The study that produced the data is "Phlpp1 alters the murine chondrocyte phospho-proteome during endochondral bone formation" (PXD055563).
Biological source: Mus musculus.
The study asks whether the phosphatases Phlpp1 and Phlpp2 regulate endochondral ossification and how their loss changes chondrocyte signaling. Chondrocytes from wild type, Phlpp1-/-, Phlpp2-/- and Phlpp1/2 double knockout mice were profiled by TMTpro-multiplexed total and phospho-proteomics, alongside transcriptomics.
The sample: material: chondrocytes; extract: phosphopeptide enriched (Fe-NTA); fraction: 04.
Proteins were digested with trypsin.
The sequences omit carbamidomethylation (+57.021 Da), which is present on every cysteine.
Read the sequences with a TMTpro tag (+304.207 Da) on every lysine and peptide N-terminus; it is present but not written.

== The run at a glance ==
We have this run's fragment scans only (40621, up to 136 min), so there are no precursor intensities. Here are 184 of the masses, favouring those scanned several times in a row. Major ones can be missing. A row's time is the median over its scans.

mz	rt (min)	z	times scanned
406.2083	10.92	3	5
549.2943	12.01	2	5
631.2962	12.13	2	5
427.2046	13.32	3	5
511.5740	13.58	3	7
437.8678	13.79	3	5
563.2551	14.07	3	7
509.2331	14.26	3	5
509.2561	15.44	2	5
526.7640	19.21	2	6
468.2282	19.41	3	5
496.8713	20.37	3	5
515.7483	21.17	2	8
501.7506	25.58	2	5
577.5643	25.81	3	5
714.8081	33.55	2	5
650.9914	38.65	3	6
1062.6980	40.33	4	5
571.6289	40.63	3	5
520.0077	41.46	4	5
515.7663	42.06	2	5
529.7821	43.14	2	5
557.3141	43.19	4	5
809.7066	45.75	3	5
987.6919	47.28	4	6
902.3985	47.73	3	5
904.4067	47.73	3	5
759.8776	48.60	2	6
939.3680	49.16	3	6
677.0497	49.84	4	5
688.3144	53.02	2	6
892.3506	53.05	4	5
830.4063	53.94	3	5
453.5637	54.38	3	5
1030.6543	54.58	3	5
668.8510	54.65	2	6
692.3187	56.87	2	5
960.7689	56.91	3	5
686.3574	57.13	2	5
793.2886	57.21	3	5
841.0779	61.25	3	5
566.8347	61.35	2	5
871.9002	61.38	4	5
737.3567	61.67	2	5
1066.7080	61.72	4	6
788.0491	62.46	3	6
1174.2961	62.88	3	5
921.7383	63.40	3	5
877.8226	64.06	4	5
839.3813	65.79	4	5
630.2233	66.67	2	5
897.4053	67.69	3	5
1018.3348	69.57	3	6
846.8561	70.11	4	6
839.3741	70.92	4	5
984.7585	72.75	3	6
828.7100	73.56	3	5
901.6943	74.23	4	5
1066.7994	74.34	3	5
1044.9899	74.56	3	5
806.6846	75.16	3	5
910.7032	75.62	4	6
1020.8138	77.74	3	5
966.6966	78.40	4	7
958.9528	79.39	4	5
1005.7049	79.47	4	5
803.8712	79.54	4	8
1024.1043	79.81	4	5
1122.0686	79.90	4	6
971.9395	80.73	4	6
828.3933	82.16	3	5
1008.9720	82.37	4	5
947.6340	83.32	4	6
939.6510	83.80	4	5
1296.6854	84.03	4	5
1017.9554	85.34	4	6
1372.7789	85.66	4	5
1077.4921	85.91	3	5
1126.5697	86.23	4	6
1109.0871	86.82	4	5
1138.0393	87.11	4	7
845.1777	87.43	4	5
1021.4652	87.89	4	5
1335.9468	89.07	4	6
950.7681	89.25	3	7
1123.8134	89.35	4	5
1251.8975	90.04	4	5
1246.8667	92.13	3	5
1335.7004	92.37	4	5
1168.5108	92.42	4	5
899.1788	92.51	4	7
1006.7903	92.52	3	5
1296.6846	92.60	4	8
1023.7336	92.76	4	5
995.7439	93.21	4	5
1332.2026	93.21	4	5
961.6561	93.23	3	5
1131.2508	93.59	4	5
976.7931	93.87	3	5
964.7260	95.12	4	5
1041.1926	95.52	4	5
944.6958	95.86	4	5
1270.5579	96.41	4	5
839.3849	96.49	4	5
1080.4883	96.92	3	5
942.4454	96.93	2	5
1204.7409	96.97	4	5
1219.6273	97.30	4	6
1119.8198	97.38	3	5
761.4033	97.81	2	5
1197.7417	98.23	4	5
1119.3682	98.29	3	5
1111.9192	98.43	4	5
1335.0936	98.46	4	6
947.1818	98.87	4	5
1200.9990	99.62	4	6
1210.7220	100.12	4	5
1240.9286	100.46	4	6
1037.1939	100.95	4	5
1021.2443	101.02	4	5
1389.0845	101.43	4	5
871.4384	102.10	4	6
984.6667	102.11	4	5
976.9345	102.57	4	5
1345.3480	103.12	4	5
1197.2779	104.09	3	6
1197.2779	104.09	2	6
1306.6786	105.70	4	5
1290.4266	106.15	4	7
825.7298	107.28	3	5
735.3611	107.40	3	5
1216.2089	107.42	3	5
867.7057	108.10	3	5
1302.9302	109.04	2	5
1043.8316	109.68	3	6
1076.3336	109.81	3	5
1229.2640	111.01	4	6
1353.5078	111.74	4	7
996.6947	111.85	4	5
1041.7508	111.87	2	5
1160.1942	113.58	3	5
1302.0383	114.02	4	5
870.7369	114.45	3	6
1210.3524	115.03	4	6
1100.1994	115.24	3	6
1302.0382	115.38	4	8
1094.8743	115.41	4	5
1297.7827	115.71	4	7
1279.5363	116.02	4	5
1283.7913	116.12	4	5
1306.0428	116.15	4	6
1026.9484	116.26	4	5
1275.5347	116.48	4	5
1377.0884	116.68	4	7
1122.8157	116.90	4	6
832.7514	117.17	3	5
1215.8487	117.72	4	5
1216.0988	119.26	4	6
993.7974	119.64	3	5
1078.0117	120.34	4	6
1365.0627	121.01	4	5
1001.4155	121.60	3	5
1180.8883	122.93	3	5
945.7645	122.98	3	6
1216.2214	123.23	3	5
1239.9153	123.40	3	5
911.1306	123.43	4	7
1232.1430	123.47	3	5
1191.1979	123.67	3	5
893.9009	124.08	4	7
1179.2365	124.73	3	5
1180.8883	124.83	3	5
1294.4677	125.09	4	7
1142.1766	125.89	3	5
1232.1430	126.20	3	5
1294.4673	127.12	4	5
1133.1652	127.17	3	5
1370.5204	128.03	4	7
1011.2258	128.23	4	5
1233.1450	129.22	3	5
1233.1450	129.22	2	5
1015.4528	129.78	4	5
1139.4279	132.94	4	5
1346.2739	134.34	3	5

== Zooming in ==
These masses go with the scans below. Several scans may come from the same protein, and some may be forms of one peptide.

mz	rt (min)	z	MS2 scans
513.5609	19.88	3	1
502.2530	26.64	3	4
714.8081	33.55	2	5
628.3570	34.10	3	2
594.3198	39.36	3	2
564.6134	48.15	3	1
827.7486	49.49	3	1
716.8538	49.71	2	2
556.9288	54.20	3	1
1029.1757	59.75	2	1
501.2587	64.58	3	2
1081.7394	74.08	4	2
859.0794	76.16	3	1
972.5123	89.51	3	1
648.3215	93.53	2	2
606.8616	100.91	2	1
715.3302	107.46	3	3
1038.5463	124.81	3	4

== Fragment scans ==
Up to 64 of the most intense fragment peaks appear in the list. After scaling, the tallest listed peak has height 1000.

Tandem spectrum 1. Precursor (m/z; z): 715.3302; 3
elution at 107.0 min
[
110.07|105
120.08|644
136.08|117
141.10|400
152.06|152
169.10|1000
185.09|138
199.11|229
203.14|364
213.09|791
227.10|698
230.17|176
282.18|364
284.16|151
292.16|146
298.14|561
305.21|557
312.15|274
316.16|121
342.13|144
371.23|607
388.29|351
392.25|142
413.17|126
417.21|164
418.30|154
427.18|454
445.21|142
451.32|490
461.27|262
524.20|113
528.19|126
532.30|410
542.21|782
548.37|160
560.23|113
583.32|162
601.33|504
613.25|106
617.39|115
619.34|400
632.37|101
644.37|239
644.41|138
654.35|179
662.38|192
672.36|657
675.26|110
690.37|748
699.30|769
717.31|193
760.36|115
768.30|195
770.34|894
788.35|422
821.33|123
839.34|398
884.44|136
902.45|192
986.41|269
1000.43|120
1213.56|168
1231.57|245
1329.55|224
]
Proposed peptide: SS(+79.97)ASAPDVDDPEAFPALA, 0.99
Matched peaks:
immonium F	120.08
y_2	203.14
int PAL	282.18
int PEA	298.14
tag ion	305.21
int PDV	312.15
int AFP	316.16
int DPE	342.13
y_4	371.23
b_1	392.25
int DPEA	413.17
int PDVD	427.18
int PEAF	445.21
b_2-H3PO4	461.27
b_3-H3PO4	532.30
int PDVDD	542.21
b_4-H3PO4	619.34
b_5-H3PO4	690.37
b_4-H2O	699.30
b_4	717.31
a_5	760.36
b_5-H2O	770.34
b_5	788.35
b_7-H3PO4	902.45
b_7	1000.43
b_10-H3PO4	1231.57
b_10	1329.55

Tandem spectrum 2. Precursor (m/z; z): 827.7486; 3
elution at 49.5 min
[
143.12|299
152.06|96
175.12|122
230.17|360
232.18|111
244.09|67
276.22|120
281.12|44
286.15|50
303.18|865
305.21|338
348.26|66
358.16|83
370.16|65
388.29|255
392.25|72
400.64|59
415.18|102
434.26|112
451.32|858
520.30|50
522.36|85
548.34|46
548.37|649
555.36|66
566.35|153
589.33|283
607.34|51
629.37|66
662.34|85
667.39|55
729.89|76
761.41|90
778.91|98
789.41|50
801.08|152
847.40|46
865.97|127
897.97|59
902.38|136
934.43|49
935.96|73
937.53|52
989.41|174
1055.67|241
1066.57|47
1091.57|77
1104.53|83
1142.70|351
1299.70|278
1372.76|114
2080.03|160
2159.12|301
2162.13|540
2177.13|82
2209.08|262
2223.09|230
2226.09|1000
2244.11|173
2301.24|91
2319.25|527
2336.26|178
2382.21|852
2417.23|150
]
Proposed peptide: SQS(+79.97)PLRGGM(+15.99)TEAAQTDK, 0.85; alternatively SQSPLRGGM(+15.99)T(+79.97)EAAQTDK, 0.05
Positional isomers that this scan does not fully resolve.
Matched peaks (best match):
tag ion	305.21
b_1	392.25
y_1	451.32
b_2	520.30
y_2-H2O	548.34
y_2	566.35
b_3-H3PO4	589.33
y_3	667.39
y_14-CH4SO 2+	865.97
y_14 2+	897.97
y_6	937.53
y_7	1066.57

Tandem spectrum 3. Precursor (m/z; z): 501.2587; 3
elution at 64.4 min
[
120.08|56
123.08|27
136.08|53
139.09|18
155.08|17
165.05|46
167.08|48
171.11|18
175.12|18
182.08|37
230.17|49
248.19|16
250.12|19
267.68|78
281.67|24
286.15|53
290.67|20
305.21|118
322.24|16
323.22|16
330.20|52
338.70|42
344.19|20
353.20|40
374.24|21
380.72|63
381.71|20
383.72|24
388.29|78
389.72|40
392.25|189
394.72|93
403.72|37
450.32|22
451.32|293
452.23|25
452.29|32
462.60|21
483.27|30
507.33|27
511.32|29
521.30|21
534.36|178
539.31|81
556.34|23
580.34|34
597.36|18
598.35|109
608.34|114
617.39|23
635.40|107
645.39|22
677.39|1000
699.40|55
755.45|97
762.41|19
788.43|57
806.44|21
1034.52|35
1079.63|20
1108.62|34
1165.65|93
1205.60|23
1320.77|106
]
Proposed peptide: SFS(+79.97)PTM(+15.99)K, 0.98
Matched peaks:
immonium F	120.08
tag ion	305.21
y_4-H2O 2+	389.72
b_1	392.25
y_1	451.32
a_2	511.32
b_2-H2O	521.30
y_2-CH4SO	534.36
b_2	539.31
y_2-H2O	580.34
y_2	598.35
b_3-H3PO4	608.34
y_3-CH4SO	635.40
y_3	699.40
b_5-H3PO4	806.44

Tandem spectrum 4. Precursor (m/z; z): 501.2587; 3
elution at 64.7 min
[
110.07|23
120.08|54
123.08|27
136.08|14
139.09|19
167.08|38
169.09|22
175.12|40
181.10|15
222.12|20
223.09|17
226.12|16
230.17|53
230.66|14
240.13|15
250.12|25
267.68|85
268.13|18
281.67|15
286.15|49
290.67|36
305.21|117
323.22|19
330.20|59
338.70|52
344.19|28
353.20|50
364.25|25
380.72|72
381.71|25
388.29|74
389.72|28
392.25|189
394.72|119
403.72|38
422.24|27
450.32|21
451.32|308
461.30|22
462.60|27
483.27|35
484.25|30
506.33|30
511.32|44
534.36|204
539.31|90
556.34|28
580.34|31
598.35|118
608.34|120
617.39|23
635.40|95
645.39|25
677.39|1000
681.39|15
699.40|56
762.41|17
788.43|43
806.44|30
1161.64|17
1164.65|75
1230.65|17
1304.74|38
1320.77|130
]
The same precursor as scan 3 and at about the same time. Recurring here: scan 3's b_1, b_2, y_1, y_2 and y_3.
Proposed peptide: SFS(+79.97)PTM(+15.99)K, 0.98
Matched peaks:
immonium F	120.08
tag ion	305.21
a_1	364.25
y_4-H2O 2+	389.72
b_1	392.25
y_1	451.32
a_2	511.32
y_2-CH4SO	534.36
b_2	539.31
y_2-H2O	580.34
y_2	598.35
b_3-H3PO4	608.34
y_3-CH4SO	635.40
y_3-H2O	681.39
y_3	699.40
b_5-H3PO4	806.44

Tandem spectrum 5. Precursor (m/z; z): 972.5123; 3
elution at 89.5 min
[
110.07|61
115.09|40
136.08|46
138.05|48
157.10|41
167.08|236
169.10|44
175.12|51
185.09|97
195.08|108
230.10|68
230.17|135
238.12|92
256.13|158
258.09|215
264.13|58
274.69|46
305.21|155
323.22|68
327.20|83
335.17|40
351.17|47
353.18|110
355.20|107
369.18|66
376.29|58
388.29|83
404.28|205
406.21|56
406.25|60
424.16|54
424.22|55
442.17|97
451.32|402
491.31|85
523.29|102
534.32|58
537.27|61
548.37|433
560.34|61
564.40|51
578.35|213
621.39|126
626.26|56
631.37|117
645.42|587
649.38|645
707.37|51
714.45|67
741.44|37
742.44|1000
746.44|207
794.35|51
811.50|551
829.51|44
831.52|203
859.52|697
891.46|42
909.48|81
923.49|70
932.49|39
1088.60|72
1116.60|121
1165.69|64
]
Proposed peptide: VSSAPIPCPSPSPAPSAVPS(+79.97)PPK, 0.99
Matched peaks:
int PS-CO	157.10
int PS-H2O	167.08
int AP	169.10
int PS	185.09
int PC-CO	230.10
int SAP-H2O	238.12
int SAP	256.13
int PC	258.09
y_2 2+	274.69
tag ion	305.21
y_3 2+	323.22
int PSPA	353.18
int PSAV	355.20
int PSPS	369.18
a_1	376.29
b_1	404.28
y_5-H3PO4 2+	406.25
int PAPSA	424.22
int PCPS	442.17
y_1	451.32
b_2	491.31
int PAPSAV	523.29
int PSPSPA	537.27
y_2	548.37
b_3-H2O	560.34
b_3	578.35
a_4	621.39
int PCPSPS	626.26
b_4-H2O	631.37
y_3	645.42
b_4	649.38
y_11-H2O 2+	707.37
y_4-H3PO4	714.45
b_5	746.44
y_5-H3PO4	811.50
a_6	831.52
b_6	859.52
y_5-H2O	891.46
y_5	909.48
a_8	1088.60
b_8	1116.60
y_9-H3PO4	1165.69

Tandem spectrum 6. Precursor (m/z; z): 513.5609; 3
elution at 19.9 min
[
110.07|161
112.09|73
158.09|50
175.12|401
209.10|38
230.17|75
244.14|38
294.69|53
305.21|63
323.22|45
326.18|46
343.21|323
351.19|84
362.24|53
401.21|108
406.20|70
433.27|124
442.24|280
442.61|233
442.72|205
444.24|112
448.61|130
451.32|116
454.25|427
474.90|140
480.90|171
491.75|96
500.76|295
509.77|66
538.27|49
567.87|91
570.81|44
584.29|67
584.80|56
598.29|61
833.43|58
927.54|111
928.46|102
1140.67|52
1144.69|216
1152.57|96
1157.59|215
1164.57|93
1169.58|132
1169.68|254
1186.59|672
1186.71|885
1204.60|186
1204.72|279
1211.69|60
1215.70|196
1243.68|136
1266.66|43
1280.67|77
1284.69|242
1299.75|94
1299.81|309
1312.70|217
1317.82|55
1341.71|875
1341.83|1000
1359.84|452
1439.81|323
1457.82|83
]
Proposed peptide: GASS(+79.97)REGS(+79.97)PAR, 0.50; alternatively GAS(+79.97)SREGS(+79.97)PAR, 0.30; alternatively GAS(+79.97)S(+79.97)REGSPAR, 0.05
Positional isomers that this scan does not fully resolve.
Matched peaks (best match):
immonium R-NH3	112.09
y_1-NH3	158.09
y_1	175.12
tag ion	305.21
y_3-NH3	326.18
y_3	343.21
b_1	362.24
b_2	433.27
p-H3PO4 3+	480.90
y_6-H3PO4	598.29

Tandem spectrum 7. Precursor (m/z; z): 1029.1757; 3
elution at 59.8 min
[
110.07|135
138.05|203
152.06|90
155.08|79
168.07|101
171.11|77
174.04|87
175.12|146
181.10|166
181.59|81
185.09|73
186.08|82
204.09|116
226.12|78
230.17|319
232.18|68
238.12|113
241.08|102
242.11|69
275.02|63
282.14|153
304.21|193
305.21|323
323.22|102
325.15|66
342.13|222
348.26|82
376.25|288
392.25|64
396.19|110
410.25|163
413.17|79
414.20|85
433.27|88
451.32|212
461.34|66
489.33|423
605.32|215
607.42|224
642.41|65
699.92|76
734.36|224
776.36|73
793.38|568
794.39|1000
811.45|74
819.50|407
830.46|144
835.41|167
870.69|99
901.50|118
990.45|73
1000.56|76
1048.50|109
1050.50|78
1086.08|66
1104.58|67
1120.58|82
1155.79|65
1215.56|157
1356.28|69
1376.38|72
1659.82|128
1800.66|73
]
Proposed peptide: QGDETPS(+79.97)TNNGSDDEKTGLK, 0.40; alternatively QGDETPST(+79.97)NNGSDDEKTGLK, 0.15; alternatively QGDETPSTNNGS(+79.97)DDEKTGLK, 0.15; alternatively QGDET(+79.97)PSTNNGSDDEKTGLK, 0.15
Positional isomers that this scan does not fully resolve.
Matched peaks (best match):
tag ion	305.21
b_1	433.27
y_1	451.32
b_3	605.32
y_6 2+	642.41
y_7 2+	699.92
b_4	734.36
b_5	835.41

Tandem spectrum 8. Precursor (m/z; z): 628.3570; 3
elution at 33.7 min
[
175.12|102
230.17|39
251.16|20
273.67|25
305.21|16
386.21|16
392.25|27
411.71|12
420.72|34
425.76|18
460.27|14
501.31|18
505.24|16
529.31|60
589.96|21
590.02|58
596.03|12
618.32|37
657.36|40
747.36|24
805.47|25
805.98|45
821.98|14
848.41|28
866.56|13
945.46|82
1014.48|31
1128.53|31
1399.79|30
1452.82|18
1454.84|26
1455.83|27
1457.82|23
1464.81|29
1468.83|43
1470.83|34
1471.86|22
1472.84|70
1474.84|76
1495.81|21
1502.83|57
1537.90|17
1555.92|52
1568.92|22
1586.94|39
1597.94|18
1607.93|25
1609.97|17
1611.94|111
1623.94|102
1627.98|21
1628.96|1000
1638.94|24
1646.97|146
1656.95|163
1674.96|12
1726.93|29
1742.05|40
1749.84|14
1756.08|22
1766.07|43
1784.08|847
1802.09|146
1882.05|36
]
Proposed peptide: KES(+79.97)QKDR, 0.90
Matched peaks:
y_1	175.12
tag ion	305.21
y_4 2+	425.76
y_5-H3PO4 2+	460.27
b_6-H3PO4 2+	805.98
b_2	866.56
y_6-H2O	1128.53

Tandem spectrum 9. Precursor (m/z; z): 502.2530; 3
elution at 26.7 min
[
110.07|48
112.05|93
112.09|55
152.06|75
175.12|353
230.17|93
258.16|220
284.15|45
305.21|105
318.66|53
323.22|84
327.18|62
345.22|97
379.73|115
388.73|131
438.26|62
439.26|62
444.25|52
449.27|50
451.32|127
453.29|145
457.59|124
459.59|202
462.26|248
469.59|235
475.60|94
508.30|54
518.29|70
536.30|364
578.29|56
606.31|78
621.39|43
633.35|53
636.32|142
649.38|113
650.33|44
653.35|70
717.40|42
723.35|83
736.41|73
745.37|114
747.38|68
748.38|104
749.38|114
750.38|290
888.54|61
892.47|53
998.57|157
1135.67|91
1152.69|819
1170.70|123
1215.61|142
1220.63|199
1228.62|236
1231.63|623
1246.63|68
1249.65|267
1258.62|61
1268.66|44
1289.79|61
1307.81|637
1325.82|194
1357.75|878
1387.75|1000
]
Proposed peptide: SGSISSS(+79.97)PSRR, 0.65; alternatively SGSISS(+79.97)SPSRR, 0.20; alternatively something unlisted, 0.15
Positional isomers that this scan does not fully resolve.
Matched peaks (best match):
immonium R-NH3	112.09
y_1	175.12
y_4 2+	258.16
tag ion	305.21
b_2	449.27
p-H3PO4 3+	469.59
a_3	508.30
b_3-H2O	518.29
b_3	536.30
a_4	621.39
b_4	649.38
b_5	736.41
b_7-H3PO4	892.47

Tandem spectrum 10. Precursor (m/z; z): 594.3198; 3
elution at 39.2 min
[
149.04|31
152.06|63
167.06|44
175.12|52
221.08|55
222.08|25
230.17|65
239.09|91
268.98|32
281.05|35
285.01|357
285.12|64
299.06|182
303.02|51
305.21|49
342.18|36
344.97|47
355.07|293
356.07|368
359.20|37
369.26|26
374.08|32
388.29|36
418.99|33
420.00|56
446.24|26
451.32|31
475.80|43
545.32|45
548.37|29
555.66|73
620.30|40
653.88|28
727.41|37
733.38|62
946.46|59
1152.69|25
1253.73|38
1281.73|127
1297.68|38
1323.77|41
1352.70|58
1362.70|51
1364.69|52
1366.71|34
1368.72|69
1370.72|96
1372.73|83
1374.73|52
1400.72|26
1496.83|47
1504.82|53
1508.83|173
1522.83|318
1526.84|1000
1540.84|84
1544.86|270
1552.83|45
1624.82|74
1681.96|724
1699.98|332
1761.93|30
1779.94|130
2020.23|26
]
Proposed peptide: KSGS(+79.97)ISSSPSR, 0.75; alternatively KS(+79.97)GSISSSPSR, 0.15
Positional isomers that this scan does not fully resolve.
Matched peaks (best match):
y_1	175.12
tag ion	305.21
y_3-NH3	342.18
y_3	359.20
b_1 2+	369.26
y_4	446.24
b_4-H3PO4 2+	475.80
y_6	620.30
y_7	733.38
y_10-H3PO4	946.46

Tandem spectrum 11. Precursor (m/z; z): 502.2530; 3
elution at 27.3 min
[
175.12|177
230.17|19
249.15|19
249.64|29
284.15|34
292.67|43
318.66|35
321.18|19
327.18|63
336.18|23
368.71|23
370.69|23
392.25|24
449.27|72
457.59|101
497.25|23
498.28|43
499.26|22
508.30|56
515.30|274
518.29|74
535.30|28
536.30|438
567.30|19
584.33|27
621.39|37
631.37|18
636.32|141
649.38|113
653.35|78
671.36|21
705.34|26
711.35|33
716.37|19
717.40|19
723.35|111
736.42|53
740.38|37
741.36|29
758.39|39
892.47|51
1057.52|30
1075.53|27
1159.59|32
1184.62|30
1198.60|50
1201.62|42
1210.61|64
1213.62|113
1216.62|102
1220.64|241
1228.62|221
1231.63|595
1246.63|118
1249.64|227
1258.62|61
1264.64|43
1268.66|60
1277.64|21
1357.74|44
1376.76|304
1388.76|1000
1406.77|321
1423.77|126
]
Proposed peptide: SGSISSS(+79.97)PSRR, 0.98
Matched peaks:
y_1	175.12
y_4-H2O 2+	249.15
y_4-NH3 2+	249.64
y_5-H3PO4 2+	292.67
y_6-H3PO4 2+	336.18
b_1	392.25
b_2	449.27
y_4-NH3	498.28
a_3	508.30
y_4	515.30
b_3-H2O	518.29
b_3	536.30
y_5-H3PO4	584.33
a_4	621.39
b_4-H2O	631.37
b_4	649.38
y_6-H3PO4	671.36
b_5	736.42
y_7-H3PO4	758.39
b_7-H3PO4	892.47

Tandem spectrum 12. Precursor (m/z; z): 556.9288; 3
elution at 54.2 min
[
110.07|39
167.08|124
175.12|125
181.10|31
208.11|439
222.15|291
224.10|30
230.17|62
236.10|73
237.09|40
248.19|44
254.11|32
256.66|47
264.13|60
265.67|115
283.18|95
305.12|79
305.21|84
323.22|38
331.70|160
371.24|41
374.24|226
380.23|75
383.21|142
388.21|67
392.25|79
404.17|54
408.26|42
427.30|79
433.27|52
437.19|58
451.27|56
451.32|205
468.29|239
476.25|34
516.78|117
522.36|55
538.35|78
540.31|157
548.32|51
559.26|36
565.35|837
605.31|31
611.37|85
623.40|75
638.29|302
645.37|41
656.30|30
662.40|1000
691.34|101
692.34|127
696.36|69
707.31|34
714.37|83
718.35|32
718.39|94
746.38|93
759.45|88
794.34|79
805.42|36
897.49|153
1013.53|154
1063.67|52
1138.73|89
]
Proposed peptide: S(+79.97)PSSS(+79.97)PPPPPVR, 0.55; alternatively SPS(+79.97)SS(+79.97)PPPPPVR, 0.20; alternatively S(+79.97)PSS(+79.97)SPPPPPVR, 0.10; alternatively S(+79.97)PS(+79.97)SSPPPPPVR, 0.05
Positional isomers that this scan does not fully resolve.
Matched peaks (best match):
y_1	175.12
y_5 2+	283.18
tag ion	305.21
y_6 2+	331.70
y_3	371.24
y_7 2+	380.23
y_4-NH3	451.27
y_4	468.29
y_5-NH3	548.32
y_5	565.35
b_3-H2O	638.29
y_6-NH3	645.37
b_3	656.30
y_6	662.40
y_7	759.45

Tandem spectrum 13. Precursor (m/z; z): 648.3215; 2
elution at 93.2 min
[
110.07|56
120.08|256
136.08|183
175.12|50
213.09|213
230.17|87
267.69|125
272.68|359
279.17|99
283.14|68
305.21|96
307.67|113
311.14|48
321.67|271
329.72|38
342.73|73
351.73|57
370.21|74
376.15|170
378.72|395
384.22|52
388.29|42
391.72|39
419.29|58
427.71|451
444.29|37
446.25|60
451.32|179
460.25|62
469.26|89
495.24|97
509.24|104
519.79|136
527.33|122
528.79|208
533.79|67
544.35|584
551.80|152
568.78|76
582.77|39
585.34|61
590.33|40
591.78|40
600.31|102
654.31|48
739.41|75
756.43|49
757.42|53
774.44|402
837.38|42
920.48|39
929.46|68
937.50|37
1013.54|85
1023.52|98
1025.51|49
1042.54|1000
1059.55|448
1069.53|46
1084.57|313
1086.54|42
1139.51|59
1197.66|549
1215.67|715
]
Proposed peptide: RT(+79.97)PDYFL, 0.95
Matched peaks:
immonium F	120.08
immonium Y	136.08
y_2	279.17
tag ion	305.21
int PDY	376.15
b_4-H3PO4 2+	378.72
b_4 2+	427.71
b_5-H3PO4 2+	460.25
b_5 2+	509.24
b_6-H3PO4 2+	533.79
b_2-H3PO4	544.35
b_6 2+	582.77
y_5	654.31
b_4-H3PO4	756.43
b_4-NH3	837.38

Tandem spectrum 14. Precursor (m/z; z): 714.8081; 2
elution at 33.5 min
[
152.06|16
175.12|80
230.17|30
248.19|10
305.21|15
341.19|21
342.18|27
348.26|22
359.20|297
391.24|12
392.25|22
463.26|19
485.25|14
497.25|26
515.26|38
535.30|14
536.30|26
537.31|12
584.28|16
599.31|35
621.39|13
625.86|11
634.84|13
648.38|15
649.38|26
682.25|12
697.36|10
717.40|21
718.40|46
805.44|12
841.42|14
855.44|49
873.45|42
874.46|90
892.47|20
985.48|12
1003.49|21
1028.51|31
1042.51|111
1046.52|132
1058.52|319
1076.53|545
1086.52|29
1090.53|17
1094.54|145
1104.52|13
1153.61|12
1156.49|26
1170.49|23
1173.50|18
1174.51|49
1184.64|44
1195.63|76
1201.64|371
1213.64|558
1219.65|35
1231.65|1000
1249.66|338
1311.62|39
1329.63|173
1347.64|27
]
Compared with scan 11, the neutral mass is about 76.14 Da lighter. Shared peaks include that scan's b_1, b_3, b_4 and y_1.
Proposed peptide: SGSIS(+79.97)SS(+79.97)PSR, 0.85; alternatively something unlisted, 0.15
Matched peaks:
y_1	175.12
tag ion	305.21
y_3-H2O	341.19
y_3-NH3	342.18
y_3	359.20
b_1	392.25
y_5-H3PO4	515.26
b_3	536.30
a_4	621.39
b_4	649.38
y_6-H3PO4	682.25
b_5-H3PO4	718.40
b_6-H3PO4	805.44

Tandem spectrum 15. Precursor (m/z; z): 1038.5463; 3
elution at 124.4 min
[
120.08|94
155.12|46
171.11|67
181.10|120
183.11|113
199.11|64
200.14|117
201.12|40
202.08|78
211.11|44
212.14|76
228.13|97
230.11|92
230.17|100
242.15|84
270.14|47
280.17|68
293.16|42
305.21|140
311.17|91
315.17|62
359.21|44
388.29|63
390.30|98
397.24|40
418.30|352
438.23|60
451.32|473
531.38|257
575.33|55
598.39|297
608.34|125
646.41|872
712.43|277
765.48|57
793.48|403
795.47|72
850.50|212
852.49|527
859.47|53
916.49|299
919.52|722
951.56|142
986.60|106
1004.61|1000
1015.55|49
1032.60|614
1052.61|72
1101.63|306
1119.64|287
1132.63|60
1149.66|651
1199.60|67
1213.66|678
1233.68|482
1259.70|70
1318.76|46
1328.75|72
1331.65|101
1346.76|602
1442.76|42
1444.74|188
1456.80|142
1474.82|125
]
Proposed peptide: LLDFGS(+79.97)LSNLQVTQPTVGM(+15.99)NFK, 0.98
Matched peaks:
immonium F	120.08
int PT-CO	171.11
int PT-H2O	181.10
int LS-H2O	183.11
int PT	199.11
int NL-CO	200.14
int LS	201.12
int SN	202.08
int NL	228.13
int TQ	230.11
int LQ	242.15
tag ion	305.21
int LSN	315.17
a_1	390.30
b_1	418.30
y_1	451.32
b_2	531.38
y_2	598.39
b_3	646.41
y_3	712.43
a_4	765.48
b_4	793.48
y_4-CH4SO	795.47
b_5	850.50
y_5-CH4SO	852.49
y_4	859.47
y_5	916.49
b_6-H3PO4	919.52
y_6-CH4SO	951.56
y_6	1015.55
b_7-H3PO4	1032.60
y_7-CH4SO	1052.61
b_8-H3PO4	1119.64
y_8-CH4SO	1149.66
b_8-H2O	1199.60
y_8	1213.66
b_9-H3PO4	1233.68
b_9	1331.65
b_10-H3PO4	1346.76
y_10	1442.76
b_10	1444.74
b_11-H3PO4	1474.82

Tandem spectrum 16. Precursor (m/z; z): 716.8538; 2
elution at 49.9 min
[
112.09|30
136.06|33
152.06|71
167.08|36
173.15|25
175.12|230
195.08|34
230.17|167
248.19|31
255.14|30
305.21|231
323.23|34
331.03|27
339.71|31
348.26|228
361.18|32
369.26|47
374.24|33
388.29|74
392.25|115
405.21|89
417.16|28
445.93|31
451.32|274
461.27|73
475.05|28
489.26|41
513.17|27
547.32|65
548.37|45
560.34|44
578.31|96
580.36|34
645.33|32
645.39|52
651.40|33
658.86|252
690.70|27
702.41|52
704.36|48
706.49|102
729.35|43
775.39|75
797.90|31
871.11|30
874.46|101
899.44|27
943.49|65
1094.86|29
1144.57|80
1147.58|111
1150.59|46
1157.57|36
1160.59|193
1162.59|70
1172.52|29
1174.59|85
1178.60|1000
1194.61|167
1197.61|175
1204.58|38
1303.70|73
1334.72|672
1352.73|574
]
Proposed peptide: SS(+79.97)VAAVETER, 0.90
Matched peaks:
immonium R-NH3	112.09
y_1	175.12
tag ion	305.21
b_1	392.25
y_3	405.21
b_2-H3PO4	461.27
b_3-H3PO4	560.34
b_5-H3PO4	702.41
y_6	704.36
b_4	729.35
y_7	775.39
y_8	874.46
y_9-H3PO4	943.49

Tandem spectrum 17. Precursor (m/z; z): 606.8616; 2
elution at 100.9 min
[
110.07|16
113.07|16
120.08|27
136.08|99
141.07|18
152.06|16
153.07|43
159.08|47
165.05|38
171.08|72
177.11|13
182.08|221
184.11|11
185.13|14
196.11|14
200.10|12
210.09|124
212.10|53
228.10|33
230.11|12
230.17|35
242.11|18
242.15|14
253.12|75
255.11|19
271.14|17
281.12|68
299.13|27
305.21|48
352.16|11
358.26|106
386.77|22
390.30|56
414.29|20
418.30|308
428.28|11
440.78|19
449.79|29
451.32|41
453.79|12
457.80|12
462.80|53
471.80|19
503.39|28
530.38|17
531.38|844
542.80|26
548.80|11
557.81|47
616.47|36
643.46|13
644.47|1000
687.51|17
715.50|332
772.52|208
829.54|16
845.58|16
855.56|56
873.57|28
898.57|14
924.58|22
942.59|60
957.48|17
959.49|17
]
Proposed peptide: LIIAGTSAY, 0.99
Matched peaks:
immonium Y	136.08
int GT-H2O	141.07
int GT	159.08
y_1	182.08
int IA	185.13
int AGT-H2O	212.10
int AGT	230.11
int IAG	242.15
y_2	253.12
tag ion	305.21
a_1	390.30
b_1	418.30
a_2	503.39
b_2	531.38
a_3	616.47
b_3	644.47
a_4	687.51
b_4	715.50
b_5	772.52
a_6	845.58
b_6-H2O	855.56
b_6	873.57
b_7-H2O	942.59

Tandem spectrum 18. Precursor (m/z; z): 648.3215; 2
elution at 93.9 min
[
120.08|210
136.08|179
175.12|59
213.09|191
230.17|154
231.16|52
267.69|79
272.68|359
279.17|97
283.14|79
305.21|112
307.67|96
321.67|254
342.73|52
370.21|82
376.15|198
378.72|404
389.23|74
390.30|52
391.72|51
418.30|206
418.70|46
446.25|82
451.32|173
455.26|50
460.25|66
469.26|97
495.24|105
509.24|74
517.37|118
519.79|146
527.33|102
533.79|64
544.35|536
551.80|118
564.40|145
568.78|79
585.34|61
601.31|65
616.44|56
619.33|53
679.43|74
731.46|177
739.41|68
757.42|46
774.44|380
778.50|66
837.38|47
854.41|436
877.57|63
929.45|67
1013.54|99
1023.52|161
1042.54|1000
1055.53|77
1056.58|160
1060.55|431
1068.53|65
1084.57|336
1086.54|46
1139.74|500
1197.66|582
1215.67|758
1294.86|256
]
Proposed peptide: RT(+79.97)PDYFL, 0.99
Matched peaks:
immonium F	120.08
immonium Y	136.08
y_2	279.17
tag ion	305.21
b_4-H3PO4 2+	378.72
b_4-H2O 2+	418.70
b_5-H3PO4 2+	460.25
b_5 2+	509.24
b_6-H3PO4 2+	533.79
b_2-H3PO4	544.35
b_4-NH3	837.38
b_4	854.41

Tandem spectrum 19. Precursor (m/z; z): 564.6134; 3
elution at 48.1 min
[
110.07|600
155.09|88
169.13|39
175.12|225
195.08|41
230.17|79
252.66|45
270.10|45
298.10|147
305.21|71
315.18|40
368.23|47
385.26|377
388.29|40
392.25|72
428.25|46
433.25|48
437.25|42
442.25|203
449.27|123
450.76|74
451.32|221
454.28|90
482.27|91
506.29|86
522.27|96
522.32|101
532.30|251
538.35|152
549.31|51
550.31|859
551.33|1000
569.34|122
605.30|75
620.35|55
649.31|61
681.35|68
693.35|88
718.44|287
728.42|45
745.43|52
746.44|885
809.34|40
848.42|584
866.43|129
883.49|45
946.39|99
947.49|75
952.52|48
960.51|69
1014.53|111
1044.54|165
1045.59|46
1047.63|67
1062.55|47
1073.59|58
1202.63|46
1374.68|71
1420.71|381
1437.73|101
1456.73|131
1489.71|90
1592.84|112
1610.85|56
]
Proposed peptide: SGTPVHCPS(+79.97)PIR, 0.99
Matched peaks:
immonium H	110.07
y_1	175.12
int HC-CO	270.10
int HC	298.10
tag ion	305.21
y_3-NH3	368.23
y_3	385.26
b_1	392.25
b_6-H2O 2+	433.25
b_6 2+	442.25
b_2	449.27
y_4-H3PO4	454.28
b_7 2+	522.27
a_3	522.32
b_3-H2O	532.30
b_3	550.31
y_5-H3PO4	551.33
b_9-H3PO4 2+	605.30
y_5	649.31
a_5	718.44
b_5-H2O	728.42
b_5	746.44
y_6	809.34
y_7-H3PO4	848.42
b_6	883.49
y_7	946.39
y_8-H3PO4	947.49
y_9-H3PO4	1044.54

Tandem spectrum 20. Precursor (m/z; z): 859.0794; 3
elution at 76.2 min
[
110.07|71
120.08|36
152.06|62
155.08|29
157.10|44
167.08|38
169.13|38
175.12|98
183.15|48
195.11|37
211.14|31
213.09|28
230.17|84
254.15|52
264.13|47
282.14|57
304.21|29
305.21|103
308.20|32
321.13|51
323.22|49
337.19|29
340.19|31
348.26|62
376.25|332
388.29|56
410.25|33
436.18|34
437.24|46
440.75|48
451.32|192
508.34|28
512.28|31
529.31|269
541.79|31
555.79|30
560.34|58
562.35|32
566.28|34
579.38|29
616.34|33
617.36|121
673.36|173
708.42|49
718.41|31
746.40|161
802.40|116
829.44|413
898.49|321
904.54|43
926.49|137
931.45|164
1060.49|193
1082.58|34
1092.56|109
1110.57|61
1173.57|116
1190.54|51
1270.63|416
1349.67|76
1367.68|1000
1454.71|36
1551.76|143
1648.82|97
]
Proposed peptide: APSGET(+79.97)PPSPPLEEEGSPGLSR, 0.99
Matched peaks:
int PG	155.08
y_1	175.12
int PL-CO	183.15
int PP	195.11
int PL	211.14
int PPS-H2O	264.13
int PPS	282.14
tag ion	305.21
int PPL	308.20
y_7 2+	337.19
int PLE	340.19
a_1	348.26
b_1	376.25
int PPLE	437.24
y_5-NH3	512.28
y_5	529.31
b_3	560.34
int PPLEE	566.28
y_6	616.34
b_4	617.36
y_7	673.36
a_5	718.41
b_5	746.40
y_8	802.40
b_6-H3PO4	829.44
b_7-H3PO4	926.49
y_9	931.45
y_10	1060.49
b_9-H3PO4	1110.57
y_11	1173.57
b_9-H2O	1190.54
y_12	1270.63
y_13-H2O	1349.67
y_13	1367.68
y_14	1454.71
y_15	1551.76
y_16	1648.82

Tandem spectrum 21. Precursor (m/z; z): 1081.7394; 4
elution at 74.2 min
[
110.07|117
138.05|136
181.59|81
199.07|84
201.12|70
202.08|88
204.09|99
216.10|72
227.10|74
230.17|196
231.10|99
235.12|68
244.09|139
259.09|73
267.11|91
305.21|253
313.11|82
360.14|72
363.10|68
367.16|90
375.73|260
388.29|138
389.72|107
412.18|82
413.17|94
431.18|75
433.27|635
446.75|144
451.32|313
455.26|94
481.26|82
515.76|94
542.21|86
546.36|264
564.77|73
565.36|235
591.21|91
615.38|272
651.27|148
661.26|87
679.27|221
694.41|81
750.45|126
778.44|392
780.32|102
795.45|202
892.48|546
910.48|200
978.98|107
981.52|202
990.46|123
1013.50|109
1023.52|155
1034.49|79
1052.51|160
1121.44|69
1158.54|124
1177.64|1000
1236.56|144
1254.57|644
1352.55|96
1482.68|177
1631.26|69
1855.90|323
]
Proposed peptide: QIS(+79.97)YNCSDLDQSNVTEETPEGEEHPVADTENK, 0.99
Matched peaks:
immonium H	110.07
int VT	201.12
int SN	202.08
int QS	216.10
int PE	227.10
int TE	231.10
int HP	235.12
int DQ	244.09
int EE	259.09
int EH	267.11
tag ion	305.21
int TEE	360.14
int CSD	363.10
int PEGE	413.17
int SDLD	431.18
b_1	433.27
y_1	451.32
int PEGEE	542.21
b_2	546.36
y_2	565.36
b_3-H3PO4	615.38
int PEGEEH	679.27
y_3	694.41
b_4-H3PO4	778.44
y_4	795.45
b_5-H3PO4	892.48
y_5	910.48
y_15 2+	978.98
y_6	981.52
b_5	990.46
y_16-H2O 2+	1034.49
b_6-H3PO4	1052.51
y_18 2+	1158.54
y_8	1177.64
b_8-H3PO4	1254.57
b_8	1352.55
b_10-H3PO4	1482.68
y_14	1855.90

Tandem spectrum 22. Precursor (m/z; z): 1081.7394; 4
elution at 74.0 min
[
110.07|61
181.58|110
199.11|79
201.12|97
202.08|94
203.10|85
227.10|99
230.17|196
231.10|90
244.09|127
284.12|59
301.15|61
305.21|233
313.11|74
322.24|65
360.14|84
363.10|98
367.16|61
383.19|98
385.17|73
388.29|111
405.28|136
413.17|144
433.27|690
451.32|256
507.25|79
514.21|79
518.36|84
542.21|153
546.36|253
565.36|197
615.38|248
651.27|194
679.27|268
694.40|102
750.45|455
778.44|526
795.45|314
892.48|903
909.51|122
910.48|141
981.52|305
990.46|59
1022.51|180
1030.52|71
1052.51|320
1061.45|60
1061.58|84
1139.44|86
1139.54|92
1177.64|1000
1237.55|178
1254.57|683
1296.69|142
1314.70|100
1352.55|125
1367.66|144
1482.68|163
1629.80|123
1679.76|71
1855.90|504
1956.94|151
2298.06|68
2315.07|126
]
Same precursor as scan 21 and at about the same time. Shared peaks include that scan's y_1, y_2, y_3, y_4, y_5, y_6, y_8 and y_14.
Proposed peptide: QIS(+79.97)YNCSDLDQSNVTEETPEGEEHPVADTENK, 0.99
Matched peaks:
immonium H	110.07
int TP	199.11
int VT	201.12
int SN	202.08
int TE-CO	203.10
int PE	227.10
int TE	231.10
int DQ	244.09
int PEG	284.12
int SNV	301.15
tag ion	305.21
int TEE	360.14
int CSD	363.10
int TPEG	385.17
a_1	405.28
int PEGE	413.17
b_1	433.27
y_1	451.32
a_2	518.36
int PEGEE	542.21
b_2	546.36
y_2	565.36
b_3-H3PO4	615.38
int PEGEEH	679.27
y_3	694.40
b_4-H3PO4	778.44
y_4	795.45
b_5-H3PO4	892.48
y_5	910.48
y_6	981.52
b_5	990.46
b_6-H3PO4	1052.51
b_7-H3PO4	1139.54
y_8	1177.64
b_8-H3PO4	1254.57
y_9-H2O	1296.69
y_9	1314.70
b_8	1352.55
b_9-H3PO4	1367.66
b_10-H3PO4	1482.68
y_12	1629.80
y_14	1855.90
y_15	1956.94
y_18-H2O	2298.06

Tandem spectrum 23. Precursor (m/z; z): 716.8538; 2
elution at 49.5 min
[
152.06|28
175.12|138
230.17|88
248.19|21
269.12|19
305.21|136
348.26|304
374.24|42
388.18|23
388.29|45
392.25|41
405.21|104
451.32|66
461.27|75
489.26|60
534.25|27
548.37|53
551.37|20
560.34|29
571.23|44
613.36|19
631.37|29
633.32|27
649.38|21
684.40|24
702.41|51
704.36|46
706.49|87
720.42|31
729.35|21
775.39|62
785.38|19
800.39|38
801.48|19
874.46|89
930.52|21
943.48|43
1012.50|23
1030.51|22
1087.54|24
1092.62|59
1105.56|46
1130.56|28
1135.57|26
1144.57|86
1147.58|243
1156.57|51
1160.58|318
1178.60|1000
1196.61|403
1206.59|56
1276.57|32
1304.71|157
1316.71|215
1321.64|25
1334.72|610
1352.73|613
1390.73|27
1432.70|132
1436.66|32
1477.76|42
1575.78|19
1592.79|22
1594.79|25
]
The same precursor as scan 16 and at about the same time. Shared peaks include that scan's b_1, b_4, y_1, y_3, y_6, y_7 and y_8.
Proposed peptide: SS(+79.97)VAAVETER, 0.85; alternatively something unlisted, 0.15
Matched peaks:
y_1	175.12
tag ion	305.21
y_3-NH3	388.18
b_1	392.25
y_3	405.21
b_2-H3PO4	461.27
y_4	534.25
b_3-H3PO4	560.34
b_4-H3PO4	631.37
y_5	633.32
b_5-H3PO4	702.41
y_6	704.36
b_4	729.35
y_7	775.39
b_5	800.39
b_6-H3PO4	801.48
y_8	874.46
b_7-H3PO4	930.52
y_9-H3PO4	943.48
p	1432.70

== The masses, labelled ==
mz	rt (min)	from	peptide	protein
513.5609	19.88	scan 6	GASS(+79.97)REGS(+79.97)PAR (site uncertain)	Bag3
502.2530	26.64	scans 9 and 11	SGSISSS(+79.97)PSRR	Lbr
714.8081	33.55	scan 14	SGSIS(+79.97)SS(+79.97)PSR	Lbr
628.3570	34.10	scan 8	KES(+79.97)QKDR	Serbp1
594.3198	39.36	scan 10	KSGS(+79.97)ISSSPSR (site uncertain)	Lbr
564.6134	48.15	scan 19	SGTPVHCPS(+79.97)PIR	Bag3
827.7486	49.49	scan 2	SQS(+79.97)PLRGGM(+15.99)TEAAQTDK (site uncertain)	Bag3
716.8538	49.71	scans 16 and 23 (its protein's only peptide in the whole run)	SS(+79.97)VAAVETER	Kiaa0232 (rests on one peptide)
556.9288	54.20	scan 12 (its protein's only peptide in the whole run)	S(+79.97)PSSS(+79.97)PPPPPVR (site uncertain)	Cntln (rests on one peptide)
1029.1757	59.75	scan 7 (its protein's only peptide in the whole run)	QGDETPS(+79.97)TNNGSDDEKTGLK (site uncertain)	Rabgap1 (rests on one peptide)
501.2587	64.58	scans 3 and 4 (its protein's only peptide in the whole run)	SFS(+79.97)PTM(+15.99)K	Sbno1 (rests on one peptide)
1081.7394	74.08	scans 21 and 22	QIS(+79.97)YNCSDLDQSNVTEETPEGEEHPVADTENK	Serbp1
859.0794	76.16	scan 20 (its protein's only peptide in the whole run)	APSGET(+79.97)PPSPPLEEEGSPGLSR	Znf219 (rests on one peptide)
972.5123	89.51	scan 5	VSSAPIPCPSPSPAPSAVPS(+79.97)PPK	Bag3
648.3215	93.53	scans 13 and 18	RT(+79.97)PDYFL	Ppp2ca (or a close relative)
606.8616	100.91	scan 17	LIIAGTSAY	Shmt2
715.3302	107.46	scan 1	SS(+79.97)ASAPDVDDPEAFPALA	Serbp1
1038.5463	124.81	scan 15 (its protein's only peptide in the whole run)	LLDFGS(+79.97)LSNLQVTQPTVGM(+15.99)NFK	Rps17 (rests on one peptide)

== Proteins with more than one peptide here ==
- Scans 1, 8, 21 and 22: 3 peptides of SERPINE1 mRNA-binding protein 1 (Serbp1, Q9CY58). These scans cover residues 72-78, 241-272 and 390-407 of its 407 residues.
- Scans 2, 5, 6 and 19: 4 peptides of BAG family molecular chaperone regulator 3 (Bag3, Q9JLV1). These scans cover residues 136-152, 278-300 and 371-393 of its 577 residues.
- Scans 9, 10, 11 and 14: 3 peptides of Delta(14)-sterol reductase LBR (Lbr, Q3U9G9). These scans cover residues 64-75 of its 626 residues.